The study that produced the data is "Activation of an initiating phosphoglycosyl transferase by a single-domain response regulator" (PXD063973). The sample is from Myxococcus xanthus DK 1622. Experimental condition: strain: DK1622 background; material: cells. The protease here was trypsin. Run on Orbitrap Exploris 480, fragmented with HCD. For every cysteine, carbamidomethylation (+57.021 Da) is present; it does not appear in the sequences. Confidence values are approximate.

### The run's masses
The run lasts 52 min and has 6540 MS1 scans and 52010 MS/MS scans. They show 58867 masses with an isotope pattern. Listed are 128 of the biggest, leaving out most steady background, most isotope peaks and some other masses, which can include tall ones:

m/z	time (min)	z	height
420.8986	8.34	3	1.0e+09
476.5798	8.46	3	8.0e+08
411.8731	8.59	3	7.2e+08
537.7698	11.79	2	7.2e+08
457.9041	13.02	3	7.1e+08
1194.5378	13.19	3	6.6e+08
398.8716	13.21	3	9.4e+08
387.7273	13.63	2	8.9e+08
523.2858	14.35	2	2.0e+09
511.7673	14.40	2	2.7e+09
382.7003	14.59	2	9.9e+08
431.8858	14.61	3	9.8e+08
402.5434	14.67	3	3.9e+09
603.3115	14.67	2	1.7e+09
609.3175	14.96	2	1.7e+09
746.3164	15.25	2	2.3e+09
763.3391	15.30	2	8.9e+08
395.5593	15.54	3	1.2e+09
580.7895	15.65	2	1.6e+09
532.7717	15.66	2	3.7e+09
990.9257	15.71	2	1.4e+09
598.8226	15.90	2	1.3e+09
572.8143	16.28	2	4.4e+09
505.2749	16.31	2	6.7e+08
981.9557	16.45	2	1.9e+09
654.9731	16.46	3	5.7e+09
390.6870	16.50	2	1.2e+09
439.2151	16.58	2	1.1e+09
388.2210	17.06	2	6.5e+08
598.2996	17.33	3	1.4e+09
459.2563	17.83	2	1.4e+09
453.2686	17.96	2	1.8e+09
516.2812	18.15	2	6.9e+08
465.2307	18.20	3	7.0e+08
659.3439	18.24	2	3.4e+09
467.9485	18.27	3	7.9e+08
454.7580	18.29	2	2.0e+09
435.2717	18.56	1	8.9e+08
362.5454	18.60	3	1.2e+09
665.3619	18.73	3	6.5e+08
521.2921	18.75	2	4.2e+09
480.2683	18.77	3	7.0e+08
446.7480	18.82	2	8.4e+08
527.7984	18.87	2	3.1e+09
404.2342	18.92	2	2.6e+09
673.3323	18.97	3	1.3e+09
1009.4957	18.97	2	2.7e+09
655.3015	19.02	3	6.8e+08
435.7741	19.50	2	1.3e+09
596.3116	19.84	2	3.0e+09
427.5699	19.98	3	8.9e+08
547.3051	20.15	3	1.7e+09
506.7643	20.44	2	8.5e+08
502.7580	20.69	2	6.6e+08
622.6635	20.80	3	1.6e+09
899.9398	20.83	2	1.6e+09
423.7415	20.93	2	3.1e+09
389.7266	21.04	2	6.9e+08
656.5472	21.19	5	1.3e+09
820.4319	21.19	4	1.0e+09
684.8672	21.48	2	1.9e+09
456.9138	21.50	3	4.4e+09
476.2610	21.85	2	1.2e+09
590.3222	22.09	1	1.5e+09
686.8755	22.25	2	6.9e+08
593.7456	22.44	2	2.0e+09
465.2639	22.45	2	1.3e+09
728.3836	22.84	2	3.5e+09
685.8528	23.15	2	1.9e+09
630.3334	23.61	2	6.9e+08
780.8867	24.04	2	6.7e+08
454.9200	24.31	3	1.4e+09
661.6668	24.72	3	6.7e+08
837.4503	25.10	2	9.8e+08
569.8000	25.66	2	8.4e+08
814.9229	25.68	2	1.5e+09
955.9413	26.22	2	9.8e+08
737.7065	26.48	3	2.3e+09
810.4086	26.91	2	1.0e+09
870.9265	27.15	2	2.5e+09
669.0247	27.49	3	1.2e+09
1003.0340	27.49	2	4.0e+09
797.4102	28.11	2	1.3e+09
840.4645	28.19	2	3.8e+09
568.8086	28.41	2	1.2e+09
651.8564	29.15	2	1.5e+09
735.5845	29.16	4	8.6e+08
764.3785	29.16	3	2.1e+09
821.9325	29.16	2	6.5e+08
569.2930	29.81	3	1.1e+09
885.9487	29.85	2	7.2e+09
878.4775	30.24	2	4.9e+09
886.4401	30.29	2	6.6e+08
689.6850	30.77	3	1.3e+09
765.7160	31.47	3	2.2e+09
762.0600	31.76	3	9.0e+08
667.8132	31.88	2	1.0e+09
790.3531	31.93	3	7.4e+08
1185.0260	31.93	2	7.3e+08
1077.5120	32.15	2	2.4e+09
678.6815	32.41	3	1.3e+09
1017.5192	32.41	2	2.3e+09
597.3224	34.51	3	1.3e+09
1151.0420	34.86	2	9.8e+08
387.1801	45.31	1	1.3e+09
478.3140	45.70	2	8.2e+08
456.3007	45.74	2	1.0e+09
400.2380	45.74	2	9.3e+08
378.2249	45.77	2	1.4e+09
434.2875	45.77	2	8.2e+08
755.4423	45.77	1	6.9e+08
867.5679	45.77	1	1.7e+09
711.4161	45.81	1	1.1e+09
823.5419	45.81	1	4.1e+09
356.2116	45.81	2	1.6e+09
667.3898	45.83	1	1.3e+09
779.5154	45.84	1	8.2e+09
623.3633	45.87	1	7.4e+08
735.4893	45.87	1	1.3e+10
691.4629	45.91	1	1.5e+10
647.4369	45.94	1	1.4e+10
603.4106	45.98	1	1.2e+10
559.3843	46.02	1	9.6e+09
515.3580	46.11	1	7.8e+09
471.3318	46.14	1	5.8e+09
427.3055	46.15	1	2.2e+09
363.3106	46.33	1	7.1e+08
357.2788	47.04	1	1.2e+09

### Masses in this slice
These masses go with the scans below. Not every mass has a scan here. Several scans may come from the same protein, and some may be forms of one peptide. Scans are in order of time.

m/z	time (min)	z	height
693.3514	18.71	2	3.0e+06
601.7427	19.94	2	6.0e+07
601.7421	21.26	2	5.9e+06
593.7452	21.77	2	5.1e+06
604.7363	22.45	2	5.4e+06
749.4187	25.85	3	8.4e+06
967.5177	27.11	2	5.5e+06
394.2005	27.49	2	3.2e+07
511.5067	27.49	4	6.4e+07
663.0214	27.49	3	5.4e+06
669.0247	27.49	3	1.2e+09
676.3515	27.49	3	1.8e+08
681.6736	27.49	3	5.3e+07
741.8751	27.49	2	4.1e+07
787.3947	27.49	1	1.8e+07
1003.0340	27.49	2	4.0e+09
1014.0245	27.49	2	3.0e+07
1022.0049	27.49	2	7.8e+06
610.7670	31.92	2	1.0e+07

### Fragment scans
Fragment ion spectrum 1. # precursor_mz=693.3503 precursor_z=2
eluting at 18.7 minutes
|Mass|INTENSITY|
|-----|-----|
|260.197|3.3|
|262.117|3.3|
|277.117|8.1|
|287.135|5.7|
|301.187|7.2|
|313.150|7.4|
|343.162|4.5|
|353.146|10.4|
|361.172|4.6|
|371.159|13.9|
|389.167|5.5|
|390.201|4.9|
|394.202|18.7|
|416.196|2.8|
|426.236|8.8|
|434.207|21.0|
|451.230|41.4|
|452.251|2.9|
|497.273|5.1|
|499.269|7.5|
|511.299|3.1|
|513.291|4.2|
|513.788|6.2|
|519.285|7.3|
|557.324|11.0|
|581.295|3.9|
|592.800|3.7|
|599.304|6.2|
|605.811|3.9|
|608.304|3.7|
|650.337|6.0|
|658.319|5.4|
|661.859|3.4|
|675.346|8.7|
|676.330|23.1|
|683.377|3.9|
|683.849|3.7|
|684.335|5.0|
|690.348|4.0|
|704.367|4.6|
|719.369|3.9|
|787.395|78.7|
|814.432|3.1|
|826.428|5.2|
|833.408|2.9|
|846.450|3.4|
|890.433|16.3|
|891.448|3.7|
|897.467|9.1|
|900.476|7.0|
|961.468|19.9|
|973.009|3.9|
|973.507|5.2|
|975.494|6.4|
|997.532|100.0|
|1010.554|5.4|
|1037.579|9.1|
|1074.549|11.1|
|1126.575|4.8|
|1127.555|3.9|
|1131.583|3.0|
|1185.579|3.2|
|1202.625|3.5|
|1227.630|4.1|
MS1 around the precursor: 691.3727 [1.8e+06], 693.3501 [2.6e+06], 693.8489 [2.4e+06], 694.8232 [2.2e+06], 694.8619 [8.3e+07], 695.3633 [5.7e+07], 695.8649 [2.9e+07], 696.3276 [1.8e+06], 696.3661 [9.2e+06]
Marked peaks:
y6 690.348
y7 +P 787.395
y7(2+) 394.202
y8 +I 900.476
y9 +P 997.532
y9(2+) 499.269
y10 +E 1126.575
y11 +T 1227.630
b4 389.167
b6 +PI 599.304
b4-H2O 371.159
b6-H2O 581.295
a4 361.172
Proposed peptides:
1. GTTEPIPSVEEAR (prob. 99%)

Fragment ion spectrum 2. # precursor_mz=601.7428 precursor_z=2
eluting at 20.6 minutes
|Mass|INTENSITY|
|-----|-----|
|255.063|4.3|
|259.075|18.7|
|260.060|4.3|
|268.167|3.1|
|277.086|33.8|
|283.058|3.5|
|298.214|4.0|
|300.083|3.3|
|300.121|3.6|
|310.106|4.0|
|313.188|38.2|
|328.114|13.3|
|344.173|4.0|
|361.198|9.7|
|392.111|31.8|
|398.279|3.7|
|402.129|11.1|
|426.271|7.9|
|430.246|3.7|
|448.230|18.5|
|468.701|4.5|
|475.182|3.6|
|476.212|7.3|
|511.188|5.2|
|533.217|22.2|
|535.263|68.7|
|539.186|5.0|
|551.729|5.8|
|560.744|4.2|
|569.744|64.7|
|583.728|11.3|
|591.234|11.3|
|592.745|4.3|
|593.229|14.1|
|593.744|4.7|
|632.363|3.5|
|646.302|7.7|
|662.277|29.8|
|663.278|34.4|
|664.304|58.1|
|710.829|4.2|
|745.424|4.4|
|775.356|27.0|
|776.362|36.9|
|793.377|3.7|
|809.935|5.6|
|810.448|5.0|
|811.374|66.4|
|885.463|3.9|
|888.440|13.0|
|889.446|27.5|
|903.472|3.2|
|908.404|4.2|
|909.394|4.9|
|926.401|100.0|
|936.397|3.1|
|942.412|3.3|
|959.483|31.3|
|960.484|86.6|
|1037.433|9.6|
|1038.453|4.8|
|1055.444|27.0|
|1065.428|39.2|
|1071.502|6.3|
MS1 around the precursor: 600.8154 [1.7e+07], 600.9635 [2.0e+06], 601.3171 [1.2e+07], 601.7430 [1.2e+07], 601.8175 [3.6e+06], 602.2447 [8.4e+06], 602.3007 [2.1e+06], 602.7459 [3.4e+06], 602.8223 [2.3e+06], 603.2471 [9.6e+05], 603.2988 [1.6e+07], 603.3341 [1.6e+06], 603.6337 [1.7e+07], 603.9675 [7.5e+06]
Marked peaks:
y2 +WR 361.198
y3 +S 448.230
y4 +S 535.263
y5 +E 664.304
y6 +F 811.374
y7 +D 926.401
y8 +E 1055.444
b2 +M[+15.9949]E 277.086
b3 +D 392.111
b4 +F 539.186
y2-NH3 344.173
y8-H2O 1037.433
b2-H2O 259.075
b3-CH4SO 328.114
b4-CH4SO 475.182
a4 511.188
p-CH4SO(2+) 569.744
p-NH3(2+) 593.229
Proposed peptides:
1. M[+15.9949]EDFESSWR (prob. 99%)
Probably co-isolated: LQALLADEDGR/2 at m/z 600.81, with b3 313.188, b4 426.271, y4 476.212, y5 591.234, y6 662.277, y7 775.356, y8 888.440, y9 959.483

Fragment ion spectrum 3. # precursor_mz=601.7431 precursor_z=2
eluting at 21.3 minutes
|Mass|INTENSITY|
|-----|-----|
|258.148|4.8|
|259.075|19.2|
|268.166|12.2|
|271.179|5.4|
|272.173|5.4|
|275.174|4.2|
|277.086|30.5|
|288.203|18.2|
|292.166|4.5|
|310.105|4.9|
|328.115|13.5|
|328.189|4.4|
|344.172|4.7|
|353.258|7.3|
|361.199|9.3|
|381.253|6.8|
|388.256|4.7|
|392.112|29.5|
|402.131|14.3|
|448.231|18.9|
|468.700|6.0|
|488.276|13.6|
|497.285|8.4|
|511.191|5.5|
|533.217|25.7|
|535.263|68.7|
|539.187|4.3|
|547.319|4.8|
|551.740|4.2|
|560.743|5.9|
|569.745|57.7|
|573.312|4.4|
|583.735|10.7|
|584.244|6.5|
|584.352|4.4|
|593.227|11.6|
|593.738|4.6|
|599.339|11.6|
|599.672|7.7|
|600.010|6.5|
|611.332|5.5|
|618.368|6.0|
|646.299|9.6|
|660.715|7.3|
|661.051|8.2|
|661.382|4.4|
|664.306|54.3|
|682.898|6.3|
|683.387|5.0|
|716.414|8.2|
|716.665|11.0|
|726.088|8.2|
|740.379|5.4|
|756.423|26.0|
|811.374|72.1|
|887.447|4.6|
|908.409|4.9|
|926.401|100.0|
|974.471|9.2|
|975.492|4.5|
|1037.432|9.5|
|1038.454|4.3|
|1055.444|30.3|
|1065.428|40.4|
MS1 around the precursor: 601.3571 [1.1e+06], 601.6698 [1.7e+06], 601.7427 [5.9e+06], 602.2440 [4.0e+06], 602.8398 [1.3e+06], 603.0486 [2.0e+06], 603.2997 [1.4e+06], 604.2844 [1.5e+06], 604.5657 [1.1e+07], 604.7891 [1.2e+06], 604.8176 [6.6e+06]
Same precursor as scan 2. Shared peaks include scan 2's b3, y2, y3, y4, y5, y6, y7 and y8.
Marked peaks:
y2 +WR 361.199
y3 +S 448.231
y4 +S 535.263
y5 +E 664.306
y6 +F 811.374
y7 +D 926.401
y8 +E 1055.444
b2 +M[+15.9949]E 277.086
b3 +D 392.112
y2-NH3 344.172
y5-H2O 646.299
y8-H2O 1037.432
b2-H2O 259.075
b3-CH4SO 328.115
p-CH4SO(2+) 569.745
p-NH3(2+) 593.227
Proposed peptides:
1. M[+15.9949]EDFESSWR (prob. 99%)

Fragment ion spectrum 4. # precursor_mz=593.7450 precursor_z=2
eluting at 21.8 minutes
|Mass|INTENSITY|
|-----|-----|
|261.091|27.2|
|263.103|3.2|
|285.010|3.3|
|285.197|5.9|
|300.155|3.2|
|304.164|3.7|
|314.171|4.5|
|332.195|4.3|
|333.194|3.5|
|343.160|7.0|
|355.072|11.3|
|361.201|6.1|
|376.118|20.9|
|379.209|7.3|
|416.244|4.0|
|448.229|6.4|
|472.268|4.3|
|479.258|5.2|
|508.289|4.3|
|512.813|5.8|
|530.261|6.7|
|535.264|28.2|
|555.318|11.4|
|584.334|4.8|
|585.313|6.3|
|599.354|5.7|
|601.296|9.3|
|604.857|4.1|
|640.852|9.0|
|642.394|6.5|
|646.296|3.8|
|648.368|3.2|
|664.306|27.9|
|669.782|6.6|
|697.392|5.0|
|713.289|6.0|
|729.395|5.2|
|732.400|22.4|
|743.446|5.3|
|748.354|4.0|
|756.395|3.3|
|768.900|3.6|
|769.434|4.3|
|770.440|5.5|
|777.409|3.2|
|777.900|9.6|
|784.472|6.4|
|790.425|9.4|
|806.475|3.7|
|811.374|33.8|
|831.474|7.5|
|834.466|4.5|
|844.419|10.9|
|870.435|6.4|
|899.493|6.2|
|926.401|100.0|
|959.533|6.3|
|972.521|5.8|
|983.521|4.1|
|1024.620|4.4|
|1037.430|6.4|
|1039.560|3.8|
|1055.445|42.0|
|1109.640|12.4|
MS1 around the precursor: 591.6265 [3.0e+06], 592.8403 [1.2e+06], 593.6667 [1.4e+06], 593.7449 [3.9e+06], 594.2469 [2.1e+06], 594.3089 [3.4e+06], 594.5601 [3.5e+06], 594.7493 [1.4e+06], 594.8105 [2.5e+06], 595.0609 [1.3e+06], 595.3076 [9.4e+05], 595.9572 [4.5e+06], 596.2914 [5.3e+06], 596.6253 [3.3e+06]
Against scan 2, this peptide measures about 16.00 Da lighter. Recurring here: scan 2's y2, y3, y4, y5, y6, y7 and y8. Moved by the same mass: that scan's b2 to 261.091, b3 to 376.118.
Marked peaks:
y2 +WR 361.201
y3 +S 448.229
y4 +S 535.264
y5 +E 664.306
y6 +F 811.374
y7 +D 926.401
y8 +E 1055.445
b2 +ME 261.091
b3 +D 376.118
y5-H2O 646.296
y8-H2O 1037.430
DF internal 263.103
Proposed peptides:
1. MEDFESSWR (prob. 99%)
Probably co-isolated: VDQVIQHPTFGTGYVSAVRGDK/4 at m/z 594.31, with b3 343.160, b5 555.318, y7 732.400, y8 831.474

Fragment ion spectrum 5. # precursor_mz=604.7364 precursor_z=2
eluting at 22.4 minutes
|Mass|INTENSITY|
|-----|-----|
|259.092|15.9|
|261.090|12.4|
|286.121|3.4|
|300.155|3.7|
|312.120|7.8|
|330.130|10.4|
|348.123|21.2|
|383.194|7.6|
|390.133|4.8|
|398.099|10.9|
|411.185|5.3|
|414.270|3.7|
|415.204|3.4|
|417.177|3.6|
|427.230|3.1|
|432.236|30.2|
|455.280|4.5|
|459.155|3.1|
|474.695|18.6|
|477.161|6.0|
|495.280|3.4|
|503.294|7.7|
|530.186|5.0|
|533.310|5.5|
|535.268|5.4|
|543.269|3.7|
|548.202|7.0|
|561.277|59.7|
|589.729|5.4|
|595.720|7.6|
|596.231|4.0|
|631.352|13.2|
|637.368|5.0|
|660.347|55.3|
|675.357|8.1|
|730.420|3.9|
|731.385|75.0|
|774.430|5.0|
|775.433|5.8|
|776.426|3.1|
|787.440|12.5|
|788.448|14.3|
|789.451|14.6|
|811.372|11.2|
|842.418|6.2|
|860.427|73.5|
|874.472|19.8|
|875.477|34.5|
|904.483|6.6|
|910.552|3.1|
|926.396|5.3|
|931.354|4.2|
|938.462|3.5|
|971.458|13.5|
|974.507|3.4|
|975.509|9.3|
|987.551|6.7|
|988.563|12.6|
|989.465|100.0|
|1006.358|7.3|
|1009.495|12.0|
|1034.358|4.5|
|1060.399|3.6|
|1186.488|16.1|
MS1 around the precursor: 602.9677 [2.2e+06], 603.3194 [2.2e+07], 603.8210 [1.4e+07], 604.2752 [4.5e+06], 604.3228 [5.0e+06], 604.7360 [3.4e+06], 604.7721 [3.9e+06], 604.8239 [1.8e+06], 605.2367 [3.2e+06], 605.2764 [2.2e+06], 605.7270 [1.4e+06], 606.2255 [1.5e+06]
Marked peaks:
y4 535.268
y6 +FE 811.372
y7 +D 926.396
b3 +ME[+21.9819]D 398.099
b8 1034.358
y8-NH3 1060.399
a8 1006.358
p-H2O(2+) 595.720
p-NH3(2+) 596.231
Proposed peptides:
1. MEDFESSWR, carrying a sodium ion in place of a proton (+21.982 Da) at an undetermined site (prob. 40%)

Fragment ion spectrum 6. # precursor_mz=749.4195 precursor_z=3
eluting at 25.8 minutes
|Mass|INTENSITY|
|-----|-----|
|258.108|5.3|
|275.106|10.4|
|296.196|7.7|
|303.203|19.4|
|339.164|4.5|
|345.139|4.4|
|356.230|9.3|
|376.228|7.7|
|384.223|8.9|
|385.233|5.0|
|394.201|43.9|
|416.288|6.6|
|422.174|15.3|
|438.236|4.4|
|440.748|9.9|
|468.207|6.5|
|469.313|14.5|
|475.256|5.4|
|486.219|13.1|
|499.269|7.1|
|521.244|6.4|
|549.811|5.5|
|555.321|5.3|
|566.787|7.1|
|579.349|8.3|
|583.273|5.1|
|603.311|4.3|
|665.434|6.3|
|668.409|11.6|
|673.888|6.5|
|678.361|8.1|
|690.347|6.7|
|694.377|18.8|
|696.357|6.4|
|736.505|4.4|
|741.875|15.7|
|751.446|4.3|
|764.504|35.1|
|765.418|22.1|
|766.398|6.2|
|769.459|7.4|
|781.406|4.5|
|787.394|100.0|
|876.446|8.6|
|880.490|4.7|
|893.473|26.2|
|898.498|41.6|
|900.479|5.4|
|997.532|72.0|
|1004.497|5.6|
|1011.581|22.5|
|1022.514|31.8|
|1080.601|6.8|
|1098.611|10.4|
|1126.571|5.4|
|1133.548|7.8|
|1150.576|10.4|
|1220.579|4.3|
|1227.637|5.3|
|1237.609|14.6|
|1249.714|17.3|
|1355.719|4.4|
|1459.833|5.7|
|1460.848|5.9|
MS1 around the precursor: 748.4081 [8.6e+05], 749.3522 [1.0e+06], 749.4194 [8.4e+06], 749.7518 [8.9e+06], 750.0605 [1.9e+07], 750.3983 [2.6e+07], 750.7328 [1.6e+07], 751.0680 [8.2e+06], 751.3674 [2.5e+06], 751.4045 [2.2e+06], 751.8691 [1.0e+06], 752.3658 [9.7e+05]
Compared with scan 1, this peptide measures about 860.55 Da heavier. The peaks in common include scan 1's y6, y7, y7(2+), y8, y9, y9(2+) and y10. Moved by the same mass: that scan's b4 to 1249.714 (b13 here).
Marked peaks:
y5 603.311
y6 +S 690.347
y7 +P 787.394
y7(2+) 394.201
y8 +I 900.479
y9 +P 997.532
y9(2+) 499.269
y10 +E 1126.571
y14(2+) 741.875
b5 469.313
b7 +PV 665.434
b8 +V 764.504
b13 1249.714
b14(2+) +P 673.888
b3-NH3 296.196
a8 736.505
KAGV internal 356.230
PGTTE internal 486.219
PGTTEP internal 583.273
Proposed peptides:
1. IKAGVPVVPGTTEPIPSVEEAR (prob. 90%)

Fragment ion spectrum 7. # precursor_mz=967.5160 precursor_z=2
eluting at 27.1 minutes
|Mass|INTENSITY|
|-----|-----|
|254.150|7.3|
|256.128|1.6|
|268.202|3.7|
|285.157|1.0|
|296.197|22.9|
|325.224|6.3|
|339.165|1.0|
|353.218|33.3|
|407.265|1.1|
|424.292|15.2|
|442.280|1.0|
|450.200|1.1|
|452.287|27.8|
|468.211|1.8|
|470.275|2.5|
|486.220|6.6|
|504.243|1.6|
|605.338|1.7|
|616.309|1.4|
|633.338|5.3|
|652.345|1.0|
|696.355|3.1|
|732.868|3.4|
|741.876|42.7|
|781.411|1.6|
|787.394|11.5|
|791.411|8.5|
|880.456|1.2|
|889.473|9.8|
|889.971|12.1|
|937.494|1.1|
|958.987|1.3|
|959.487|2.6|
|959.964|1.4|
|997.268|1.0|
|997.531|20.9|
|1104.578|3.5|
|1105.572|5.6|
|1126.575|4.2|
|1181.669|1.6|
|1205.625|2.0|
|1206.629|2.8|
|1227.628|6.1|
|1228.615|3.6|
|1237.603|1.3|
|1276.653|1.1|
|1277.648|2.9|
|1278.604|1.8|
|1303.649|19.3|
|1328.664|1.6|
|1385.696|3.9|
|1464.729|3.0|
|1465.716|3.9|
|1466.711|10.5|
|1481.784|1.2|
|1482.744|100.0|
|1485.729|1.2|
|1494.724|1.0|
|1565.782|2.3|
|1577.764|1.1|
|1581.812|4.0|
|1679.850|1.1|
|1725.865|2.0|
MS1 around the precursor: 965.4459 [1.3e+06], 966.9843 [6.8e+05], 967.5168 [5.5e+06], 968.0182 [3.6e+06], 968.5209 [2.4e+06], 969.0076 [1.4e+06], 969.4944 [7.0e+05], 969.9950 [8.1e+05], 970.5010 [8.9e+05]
Against scan 6, this peptide measures about 312.22 Da lighter. Shared peaks include scan 6's y7, y9, y10 and y14(2+). Moved by the same mass: that scan's b7 to 353.218 (b4 here), b8 to 452.287 (b5 here), b13 to 937.494 (b10 here).
Marked peaks:
y4 504.243
y7 +PSV 787.394
y9 +PI 997.531
y10 +E 1126.575
y11 +T 1227.628
y12 +T 1328.664
y13 +G 1385.696
y14 +P 1482.744
y14(2+) 741.876
y15 +V 1581.812
y15(2+) 791.411
y17(2+) +PV 889.473
b3 +GVP 254.150
b4 +V 353.218
b5 +V 452.287
b10 937.494
y14-H2O 1464.729
y14-NH3 1465.716
y14-H2O(2+) 732.868
a4 325.224
a5 424.292
PGT internal 256.128
VPV internal 296.197
PGTTE internal 486.220
y17(2+) isotope 889.971
Proposed peptides:
1. GVPVVPGTTEPIPSVEEAR (prob. 99%)

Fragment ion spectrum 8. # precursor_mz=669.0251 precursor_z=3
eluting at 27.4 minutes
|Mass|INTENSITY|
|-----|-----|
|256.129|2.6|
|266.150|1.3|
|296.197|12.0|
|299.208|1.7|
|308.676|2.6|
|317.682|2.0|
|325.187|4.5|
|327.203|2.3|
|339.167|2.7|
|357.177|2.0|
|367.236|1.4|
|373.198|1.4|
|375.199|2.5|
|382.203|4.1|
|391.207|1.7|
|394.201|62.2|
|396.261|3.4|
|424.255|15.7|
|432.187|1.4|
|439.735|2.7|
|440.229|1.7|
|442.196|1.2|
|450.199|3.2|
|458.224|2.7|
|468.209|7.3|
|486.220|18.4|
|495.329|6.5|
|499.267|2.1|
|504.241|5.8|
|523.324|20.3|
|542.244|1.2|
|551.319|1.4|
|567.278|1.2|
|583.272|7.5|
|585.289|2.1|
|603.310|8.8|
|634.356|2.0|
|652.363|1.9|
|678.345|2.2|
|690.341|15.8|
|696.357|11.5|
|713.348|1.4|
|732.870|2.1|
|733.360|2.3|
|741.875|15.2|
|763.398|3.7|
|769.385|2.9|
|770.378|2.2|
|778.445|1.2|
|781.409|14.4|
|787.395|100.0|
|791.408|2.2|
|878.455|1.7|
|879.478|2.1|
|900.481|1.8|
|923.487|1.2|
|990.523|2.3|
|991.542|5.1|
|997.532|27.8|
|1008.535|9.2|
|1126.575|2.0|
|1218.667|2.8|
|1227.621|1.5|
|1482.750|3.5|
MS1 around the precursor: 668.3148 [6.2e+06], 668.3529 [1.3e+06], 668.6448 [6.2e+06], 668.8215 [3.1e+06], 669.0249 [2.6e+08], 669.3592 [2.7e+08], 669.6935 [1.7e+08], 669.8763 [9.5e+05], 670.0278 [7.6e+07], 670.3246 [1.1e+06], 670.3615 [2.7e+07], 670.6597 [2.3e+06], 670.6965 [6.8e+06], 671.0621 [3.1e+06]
Against scan 7, this peptide measures about 71.04 Da heavier. Recurring here: that scan's y4, y7, y9, y10, y11, y14, y14(2+) and y15(2+). Shifted by that mass: that scan's b3 to 325.187 (b4 here), b4 to 424.255 (b5 here), b5 to 523.324 (b6 here), b10 to 1008.535 (b11 here).
Marked peaks:
y3 +EAR 375.199
y4 +E 504.241
y5 +V 603.310
y6 +S 690.341
y7 +P 787.395
y7(2+) 394.201
y8 +I 900.481
y9 +P 997.532
y9(2+) 499.267
y10 +E 1126.575
y11 +T 1227.621
y14 +PGT 1482.750
y14(2+) 741.875
y15(2+) +V 791.408
b4 325.187
b5 +V 424.255
b6 +V 523.324
b9 +PGT 778.445
b11 +TE 1008.535
b13 +PI 1218.667
y7-H2O 769.385
y14-H2O(2+) 732.870
y14-NH3(2+) 733.360
b11-H2O 990.523
a5 396.261
a6 495.329
PGT internal 256.129
VPV internal 296.197
PGTT internal 357.177
PGTTE internal 486.220
PSVEE internal 542.244
PVVPGT internal 551.319
PGTTEP internal 583.272
Proposed peptides:
1. AGVPVVPGTTEPIPSVEEAR (prob. 99%)

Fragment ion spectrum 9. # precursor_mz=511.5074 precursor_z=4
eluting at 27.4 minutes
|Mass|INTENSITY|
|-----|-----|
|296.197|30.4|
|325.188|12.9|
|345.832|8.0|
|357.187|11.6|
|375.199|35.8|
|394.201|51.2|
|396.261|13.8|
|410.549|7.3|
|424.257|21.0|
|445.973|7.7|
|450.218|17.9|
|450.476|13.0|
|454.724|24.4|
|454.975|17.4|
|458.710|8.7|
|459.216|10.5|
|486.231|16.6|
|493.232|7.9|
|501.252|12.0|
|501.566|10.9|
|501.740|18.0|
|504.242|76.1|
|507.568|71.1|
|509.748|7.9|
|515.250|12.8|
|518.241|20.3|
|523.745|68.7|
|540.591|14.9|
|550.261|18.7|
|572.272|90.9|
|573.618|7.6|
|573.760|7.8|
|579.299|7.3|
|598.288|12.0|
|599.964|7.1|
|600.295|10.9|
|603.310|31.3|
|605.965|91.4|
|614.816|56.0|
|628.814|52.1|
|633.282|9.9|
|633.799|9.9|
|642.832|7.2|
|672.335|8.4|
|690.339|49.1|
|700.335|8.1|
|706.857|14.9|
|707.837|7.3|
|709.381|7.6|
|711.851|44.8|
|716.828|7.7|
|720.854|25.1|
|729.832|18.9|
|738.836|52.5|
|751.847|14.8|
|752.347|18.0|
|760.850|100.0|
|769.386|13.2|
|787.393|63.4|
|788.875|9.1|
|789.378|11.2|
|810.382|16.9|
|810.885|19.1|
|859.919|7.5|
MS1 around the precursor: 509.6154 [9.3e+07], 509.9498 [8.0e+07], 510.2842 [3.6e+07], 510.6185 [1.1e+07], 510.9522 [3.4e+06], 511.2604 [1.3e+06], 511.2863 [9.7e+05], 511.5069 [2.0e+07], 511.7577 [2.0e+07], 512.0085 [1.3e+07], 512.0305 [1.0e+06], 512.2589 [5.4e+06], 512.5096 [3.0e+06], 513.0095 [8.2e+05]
Marked peaks:
y3 +EAR 375.199
y4 +E 504.242
y5 +V 603.310
y6 +S 690.339
y7 +P 787.393
y7(2+) 394.201
y11(2+) 633.282
y14(2+) +PGT 760.850
y15(2+) +V 810.382
y16(2+) +V 859.919
y17(4+) +P 454.724
b4 325.188
b5 +V 424.257
y3-H2O 357.187
y4-H2O 486.231
y6-H2O 672.335
y7-H2O 769.386
y10-H2O(2+) 573.760
y14-H2O(2+) 751.847
a5 396.261
VPV internal 296.197
y17(4+) isotope 454.975
y14-H2O(2+) isotope 752.347
y15(2+) isotope 810.885
Proposed peptides:
1. AGVPVVPGTTEPIPSVEEAR and a calcium ion in place of two protons (+37.947 Da), position not fixed by the fragments (prob. 40%)

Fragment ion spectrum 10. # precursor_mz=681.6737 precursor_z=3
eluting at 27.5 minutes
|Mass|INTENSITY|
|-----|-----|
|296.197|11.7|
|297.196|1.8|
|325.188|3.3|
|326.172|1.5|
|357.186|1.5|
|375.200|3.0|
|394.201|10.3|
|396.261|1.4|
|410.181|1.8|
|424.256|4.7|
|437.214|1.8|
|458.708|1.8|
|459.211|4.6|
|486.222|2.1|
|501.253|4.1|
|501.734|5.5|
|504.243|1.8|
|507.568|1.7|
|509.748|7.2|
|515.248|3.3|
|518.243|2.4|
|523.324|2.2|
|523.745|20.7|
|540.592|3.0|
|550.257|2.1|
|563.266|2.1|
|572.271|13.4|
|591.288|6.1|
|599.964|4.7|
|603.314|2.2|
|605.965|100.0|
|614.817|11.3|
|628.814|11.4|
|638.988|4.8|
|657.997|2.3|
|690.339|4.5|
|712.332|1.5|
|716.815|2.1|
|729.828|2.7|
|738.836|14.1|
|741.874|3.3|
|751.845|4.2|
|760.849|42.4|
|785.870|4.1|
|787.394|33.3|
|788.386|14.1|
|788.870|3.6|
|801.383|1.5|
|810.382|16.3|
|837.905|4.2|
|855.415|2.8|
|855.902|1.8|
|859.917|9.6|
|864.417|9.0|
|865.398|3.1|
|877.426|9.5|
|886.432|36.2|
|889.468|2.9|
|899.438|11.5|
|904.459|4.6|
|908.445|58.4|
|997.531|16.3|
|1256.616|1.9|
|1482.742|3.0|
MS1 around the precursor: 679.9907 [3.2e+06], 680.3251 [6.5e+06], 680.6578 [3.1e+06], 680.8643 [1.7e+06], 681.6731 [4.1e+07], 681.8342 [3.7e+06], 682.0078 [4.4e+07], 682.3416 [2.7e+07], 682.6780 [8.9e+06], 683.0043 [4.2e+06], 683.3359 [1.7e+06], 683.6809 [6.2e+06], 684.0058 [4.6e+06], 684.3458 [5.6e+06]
Against scan 8, this peptide measures about 37.95 Da heavier. The peaks in common include that scan's b6, y3, y4, y5, y6, y7, y7(2+) and y9. Shifted by that mass, divided by the ion's charge: scan 8's b13 to 1256.616, y14(2+) to 760.849, y15(2+) to 810.382.
Marked peaks:
y3 +EAR 375.200
y4 +E 504.243
y5 +V 603.314
y6 +S 690.339
y7 +P 787.394
y7(2+) 394.201
y9 +PI 997.531
y14(2+) 760.849
y15(2+) +V 810.382
y16(2+) +V 859.917
y17(2+) +P 908.445
y17(3+) 605.965
y18(3+) +V 638.988
y19(3+) +G 657.997
b4 325.188
b5 +V 424.256
b6 +V 523.324
b13 1256.616
y3-H2O 357.186
y14-H2O(2+) 751.845
y15-H2O(2+) 801.383
y17-H2O(2+) 899.438
a5 396.261
VPV internal 296.197
Proposed peptides:
1. AGVPVVPGTTEPIPSVEEAR, carrying a calcium ion in place of two protons (+37.947 Da) at an undetermined site (prob. 90%)

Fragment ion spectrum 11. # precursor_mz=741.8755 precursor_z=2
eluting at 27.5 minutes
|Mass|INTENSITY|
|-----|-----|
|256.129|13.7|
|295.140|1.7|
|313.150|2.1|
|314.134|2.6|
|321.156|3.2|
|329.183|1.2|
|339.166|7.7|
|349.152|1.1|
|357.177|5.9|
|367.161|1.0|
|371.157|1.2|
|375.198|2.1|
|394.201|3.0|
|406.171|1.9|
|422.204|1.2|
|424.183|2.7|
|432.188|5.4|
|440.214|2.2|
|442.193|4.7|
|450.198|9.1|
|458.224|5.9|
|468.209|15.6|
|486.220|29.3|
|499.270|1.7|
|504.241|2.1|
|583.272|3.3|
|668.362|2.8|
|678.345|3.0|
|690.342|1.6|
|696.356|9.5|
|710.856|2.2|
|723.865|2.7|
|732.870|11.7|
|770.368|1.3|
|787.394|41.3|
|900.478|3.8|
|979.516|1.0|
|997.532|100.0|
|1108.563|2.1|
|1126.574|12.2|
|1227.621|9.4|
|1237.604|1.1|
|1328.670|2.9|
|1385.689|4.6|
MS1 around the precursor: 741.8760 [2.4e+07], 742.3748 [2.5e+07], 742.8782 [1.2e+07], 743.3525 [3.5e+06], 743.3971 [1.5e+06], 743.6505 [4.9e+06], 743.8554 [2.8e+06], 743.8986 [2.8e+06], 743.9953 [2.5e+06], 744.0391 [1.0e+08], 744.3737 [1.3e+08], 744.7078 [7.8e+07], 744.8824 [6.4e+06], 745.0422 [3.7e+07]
Relative to scan 1, the neutral mass is about 97.05 Da heavier. Recurring here: scan 1's y6, y7, y7(2+), y8, y9, y9(2+), y10 and y11. Shifted by that mass: that scan's b4 to 486.220 (b5 here), b6 to 696.356 (b7 here).
Marked peaks:
y3 +EAR 375.198
y4 +E 504.241
y6 +SV 690.342
y7 +P 787.394
y7(2+) 394.201
y8 +I 900.478
y9 +P 997.532
y9(2+) 499.270
y10 +E 1126.574
y11 +T 1227.621
y12 +T 1328.670
y13 +G 1385.689
b3 +PGT 256.129
b4 +T 357.177
b5 +E 486.220
b6 +P 583.272
b7 +I 696.356
b10 +PSV 979.516
b12 +EE 1237.604
y7-NH3 770.368
b4-H2O 339.166
b5-H2O 468.209
b7-H2O 678.345
a4 329.183
a5 458.224
a7 668.362
p-H2O(2+) 732.870
Proposed peptides:
1. PGTTEPIPSVEEAR (prob. 99%)

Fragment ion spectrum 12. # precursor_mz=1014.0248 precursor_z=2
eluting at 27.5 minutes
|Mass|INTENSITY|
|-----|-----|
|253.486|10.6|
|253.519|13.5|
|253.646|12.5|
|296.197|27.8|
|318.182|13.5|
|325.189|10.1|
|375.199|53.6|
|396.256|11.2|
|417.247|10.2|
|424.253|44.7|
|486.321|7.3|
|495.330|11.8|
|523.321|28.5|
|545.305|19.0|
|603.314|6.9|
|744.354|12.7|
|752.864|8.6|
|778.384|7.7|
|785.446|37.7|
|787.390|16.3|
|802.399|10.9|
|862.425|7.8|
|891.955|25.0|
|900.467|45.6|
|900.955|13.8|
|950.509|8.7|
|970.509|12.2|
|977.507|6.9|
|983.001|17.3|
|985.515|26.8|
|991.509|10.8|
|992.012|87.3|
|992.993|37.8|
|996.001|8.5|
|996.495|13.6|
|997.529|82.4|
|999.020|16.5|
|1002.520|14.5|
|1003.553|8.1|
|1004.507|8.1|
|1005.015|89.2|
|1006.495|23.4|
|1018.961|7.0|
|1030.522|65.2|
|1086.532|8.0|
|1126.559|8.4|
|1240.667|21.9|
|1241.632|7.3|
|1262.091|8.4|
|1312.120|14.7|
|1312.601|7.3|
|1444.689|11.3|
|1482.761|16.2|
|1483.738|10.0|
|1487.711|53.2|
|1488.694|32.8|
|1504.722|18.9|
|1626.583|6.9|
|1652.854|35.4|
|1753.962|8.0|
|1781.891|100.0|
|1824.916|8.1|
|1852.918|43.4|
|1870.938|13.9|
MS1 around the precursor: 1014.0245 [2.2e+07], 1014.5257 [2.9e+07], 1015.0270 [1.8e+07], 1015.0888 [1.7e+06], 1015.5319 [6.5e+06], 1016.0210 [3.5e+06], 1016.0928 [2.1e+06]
Relative to scan 8, the neutral mass is about 21.98 Da heavier. The peaks in common include scan 8's b4, b5, b6, y3, y5, y7, y8 and y9. Shifted by that mass, divided by the ion's charge: scan 8's b11 to 1030.522, b13 to 1240.667, y14 to 1504.722, y14(2+) to 752.864, y15(2+) to 802.399.
Marked peaks:
y3 +EAR 375.199
y5 +VE 603.314
y7 +PS 787.390
y8 +I 900.467
y9 +P 997.529
y14 1504.722
y14(2+) 752.864
y15(2+) +V 802.399
b4 325.189
b5 +V 424.253
b6 +V 523.321
b11 1030.522
b13 +PI 1240.667
b17 1652.854
b18 +E 1781.891
b19 +A 1852.918
y14-NH3 1487.711
y14-NH3(2+) 744.354
y17-NH3(2+) 891.955
a6 495.330
a11 1002.520
p-H2O(2+) 1005.015
VPV internal 296.197
Proposed peptides:
1. AGVPVVPGTTEPIPSVEEAR + a sodium ion in place of a proton (+21.982 Da) (site open) (prob. 90%)

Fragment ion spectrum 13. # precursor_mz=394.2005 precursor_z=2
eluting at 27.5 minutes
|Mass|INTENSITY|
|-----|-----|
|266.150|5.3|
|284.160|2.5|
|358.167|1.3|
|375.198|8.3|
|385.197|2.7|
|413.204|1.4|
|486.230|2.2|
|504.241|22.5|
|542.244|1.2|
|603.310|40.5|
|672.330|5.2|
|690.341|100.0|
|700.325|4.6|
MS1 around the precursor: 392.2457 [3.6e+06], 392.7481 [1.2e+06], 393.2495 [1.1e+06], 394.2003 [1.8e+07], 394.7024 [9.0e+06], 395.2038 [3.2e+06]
Against scan 11, this peptide measures about 695.35 Da lighter. The two peak together, so the shorter may have broken off the longer in the ion source. The peaks in common include scan 11's y3, y4 and y6. Moved by the same mass: that scan's b10 to 284.160 (b3 here), b12 to 542.244 (b5 here).
Marked peaks:
y3 +EAR 375.198
y4 +E 504.241
y5 +V 603.310
y6 +S 690.341
b3 +PSV 284.160
b4 +E 413.204
b5 +E 542.244
y4-H2O 486.230
y6-H2O 672.330
b3-H2O 266.150
p-H2O(2+) 385.197
Proposed peptides:
1. PSVEEAR (prob. 99%)

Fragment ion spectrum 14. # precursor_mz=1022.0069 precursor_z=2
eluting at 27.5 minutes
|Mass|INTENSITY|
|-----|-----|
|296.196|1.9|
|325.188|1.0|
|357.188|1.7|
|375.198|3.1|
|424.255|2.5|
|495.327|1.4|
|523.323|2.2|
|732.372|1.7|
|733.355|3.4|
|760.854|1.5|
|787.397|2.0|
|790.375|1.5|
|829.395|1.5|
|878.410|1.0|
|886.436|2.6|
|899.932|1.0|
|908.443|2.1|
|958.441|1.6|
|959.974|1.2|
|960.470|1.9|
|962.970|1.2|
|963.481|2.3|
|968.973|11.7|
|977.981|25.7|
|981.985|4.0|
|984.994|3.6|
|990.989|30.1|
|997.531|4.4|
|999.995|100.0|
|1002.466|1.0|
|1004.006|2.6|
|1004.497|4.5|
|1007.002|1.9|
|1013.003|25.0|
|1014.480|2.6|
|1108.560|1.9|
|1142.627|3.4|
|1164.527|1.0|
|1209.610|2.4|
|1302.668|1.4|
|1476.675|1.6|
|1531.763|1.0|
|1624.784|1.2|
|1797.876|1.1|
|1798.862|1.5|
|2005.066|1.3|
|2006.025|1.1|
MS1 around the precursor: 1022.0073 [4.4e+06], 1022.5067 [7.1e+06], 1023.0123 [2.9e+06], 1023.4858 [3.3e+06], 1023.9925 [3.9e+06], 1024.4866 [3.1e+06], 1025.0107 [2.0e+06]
Marked peaks:
y3 +EAR 375.198
y7 787.397
y9 +PI 997.531
y10 +E[+37.9469] 1164.527
y14(2+) 760.854
y17(2+) +PVV 908.443
b4 325.188
b5 +V 424.255
b6 +V 523.323
b18 1797.876
y3-H2O 357.188
y17-NH3 1798.862
y17-NH3(2+) 899.932
y19-NH3(2+) 977.981
a6 495.327
p-H2O(2+) 1013.003
VPV internal 296.196
Proposed peptides:
1. AGVPVVPGTTEPIPSVEEAR with a calcium ion in place of two protons (+37.947 Da); the site is not settled (prob. 40%)

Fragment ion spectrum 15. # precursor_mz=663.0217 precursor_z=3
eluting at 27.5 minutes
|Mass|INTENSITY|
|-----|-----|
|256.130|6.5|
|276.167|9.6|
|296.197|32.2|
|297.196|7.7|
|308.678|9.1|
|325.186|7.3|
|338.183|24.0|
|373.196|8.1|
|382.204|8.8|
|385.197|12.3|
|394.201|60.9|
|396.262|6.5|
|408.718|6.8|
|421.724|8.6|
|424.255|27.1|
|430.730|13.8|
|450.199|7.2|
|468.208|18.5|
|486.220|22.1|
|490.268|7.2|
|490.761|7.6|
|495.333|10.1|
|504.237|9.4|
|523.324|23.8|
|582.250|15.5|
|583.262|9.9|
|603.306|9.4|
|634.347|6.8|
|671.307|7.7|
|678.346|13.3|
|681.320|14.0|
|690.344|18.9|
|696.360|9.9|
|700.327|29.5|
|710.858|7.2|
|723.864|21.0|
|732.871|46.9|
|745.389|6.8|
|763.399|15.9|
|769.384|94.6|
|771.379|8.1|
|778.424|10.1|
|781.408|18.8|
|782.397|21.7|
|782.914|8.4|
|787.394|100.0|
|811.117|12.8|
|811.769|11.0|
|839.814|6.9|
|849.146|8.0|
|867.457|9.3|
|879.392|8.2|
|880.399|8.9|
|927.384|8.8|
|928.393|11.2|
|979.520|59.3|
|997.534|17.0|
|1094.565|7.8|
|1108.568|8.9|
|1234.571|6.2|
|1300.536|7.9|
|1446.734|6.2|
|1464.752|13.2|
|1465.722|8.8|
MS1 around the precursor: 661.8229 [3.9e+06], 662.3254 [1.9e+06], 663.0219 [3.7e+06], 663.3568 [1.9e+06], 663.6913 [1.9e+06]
Marked peaks: no ion series assigned
Proposed peptides: unknown

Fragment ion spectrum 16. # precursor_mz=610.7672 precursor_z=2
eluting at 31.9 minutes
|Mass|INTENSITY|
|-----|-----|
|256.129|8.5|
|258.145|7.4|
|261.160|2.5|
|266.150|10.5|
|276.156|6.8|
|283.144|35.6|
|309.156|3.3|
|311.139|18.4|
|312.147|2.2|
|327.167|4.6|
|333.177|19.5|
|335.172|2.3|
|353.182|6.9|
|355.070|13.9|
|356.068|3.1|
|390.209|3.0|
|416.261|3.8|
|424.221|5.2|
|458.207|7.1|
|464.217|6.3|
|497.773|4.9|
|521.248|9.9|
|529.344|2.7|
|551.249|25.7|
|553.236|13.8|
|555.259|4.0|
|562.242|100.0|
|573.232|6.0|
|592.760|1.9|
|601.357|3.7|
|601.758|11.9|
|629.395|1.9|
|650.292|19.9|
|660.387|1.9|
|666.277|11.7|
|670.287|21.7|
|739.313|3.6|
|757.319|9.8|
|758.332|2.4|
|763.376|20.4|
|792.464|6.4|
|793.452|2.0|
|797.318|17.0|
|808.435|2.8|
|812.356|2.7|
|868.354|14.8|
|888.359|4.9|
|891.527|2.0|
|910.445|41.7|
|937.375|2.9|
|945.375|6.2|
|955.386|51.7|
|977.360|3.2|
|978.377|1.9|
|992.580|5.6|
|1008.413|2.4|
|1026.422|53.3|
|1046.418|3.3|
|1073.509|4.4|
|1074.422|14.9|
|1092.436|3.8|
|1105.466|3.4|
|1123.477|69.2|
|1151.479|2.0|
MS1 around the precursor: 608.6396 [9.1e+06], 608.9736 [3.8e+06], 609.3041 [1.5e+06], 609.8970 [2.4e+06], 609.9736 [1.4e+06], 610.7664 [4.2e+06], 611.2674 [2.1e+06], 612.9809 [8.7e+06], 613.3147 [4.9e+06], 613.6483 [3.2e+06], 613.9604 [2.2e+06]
Marked peaks:
y2 +EK 276.156
y3 +G 333.177
y4 +M 464.217
y5 +S 551.249
y6 +D 666.277
y7 +M 797.318
y8 +A 868.354
y9 +S 955.386
y10 +A 1026.422
y11 +P 1123.477
y11(2+) 562.242
b3 +PPA 266.150
b4 +S 353.182
b5 +A 424.221
b6 +M 555.259
b7 +D 670.287
b8 +S 757.319
b9 +M 888.359
b10 +G 945.375
b11 +E 1074.422
y2-H2O 258.145
y9-H2O 937.375
y10-H2O 1008.413
y11-H2O 1105.466
y11-H2O(2+) 553.236
b4-H2O 335.172
b8-H2O 739.313
p-H2O(2+) 601.758
PAS internal 256.129
PASA internal 327.167
PASAM internal 458.207
PASAMD internal 573.232
Proposed peptides:
1. PPASAMDSMGEK (prob. 99%)

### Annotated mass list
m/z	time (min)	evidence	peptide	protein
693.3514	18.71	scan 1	GTTEPIPSVEEAR	pccA
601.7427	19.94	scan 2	M[+15.9949]EDFESSWR	pccA
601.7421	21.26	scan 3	M[+15.9949]EDFESSWR	pccA
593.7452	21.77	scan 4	MEDFESSWR	pccA
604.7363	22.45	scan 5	MEDFESSWR with a sodium ion in place of a proton (+21.982 Da) (unlocalised) (only a guess)	pccA, if the peptide is right
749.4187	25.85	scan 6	IKAGVPVVPGTTEPIPSVEEAR	pccA
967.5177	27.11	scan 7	GVPVVPGTTEPIPSVEEAR	pccA
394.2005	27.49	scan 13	PSVEEAR	pccA
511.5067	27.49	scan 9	AGVPVVPGTTEPIPSVEEAR with a calcium ion in place of two protons (+37.947 Da) (unlocalised) (only a guess)	pccA, if the peptide is right
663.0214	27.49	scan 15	not assigned	-
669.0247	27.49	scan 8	AGVPVVPGTTEPIPSVEEAR	pccA
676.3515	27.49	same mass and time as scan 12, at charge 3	AGVPVVPGTTEPIPSVEEAR plus a sodium ion in place of a proton (+21.982 Da), site not determined	pccA
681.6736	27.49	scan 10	AGVPVVPGTTEPIPSVEEAR with a calcium ion in place of two protons (+37.947 Da) (unlocalised)	pccA
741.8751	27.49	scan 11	PGTTEPIPSVEEAR	pccA
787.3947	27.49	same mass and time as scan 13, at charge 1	PSVEEAR	pccA
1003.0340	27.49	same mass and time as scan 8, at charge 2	AGVPVVPGTTEPIPSVEEAR	pccA
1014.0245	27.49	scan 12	AGVPVVPGTTEPIPSVEEAR with a sodium ion in place of a proton (+21.982 Da) (unlocalised)	pccA
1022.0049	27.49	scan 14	AGVPVVPGTTEPIPSVEEAR, carrying a calcium ion in place of two protons (+37.947 Da) at an undetermined site (only a guess)	pccA, if the peptide is right
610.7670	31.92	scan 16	PPASAMDSMGEK	pccA

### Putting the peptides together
- Scans 1, 2, 3, 4, 6, 7, 8, 10, 11, 12, 13 and 16: 8 peptides of Propionyl-CoA carboxylase, alpha subunit (pccA, Q1DDA2). These scans cover residues 107-118, 126-147 and 176-184 of its 505 residues. Scans 5, 9 and 14 may belong here too.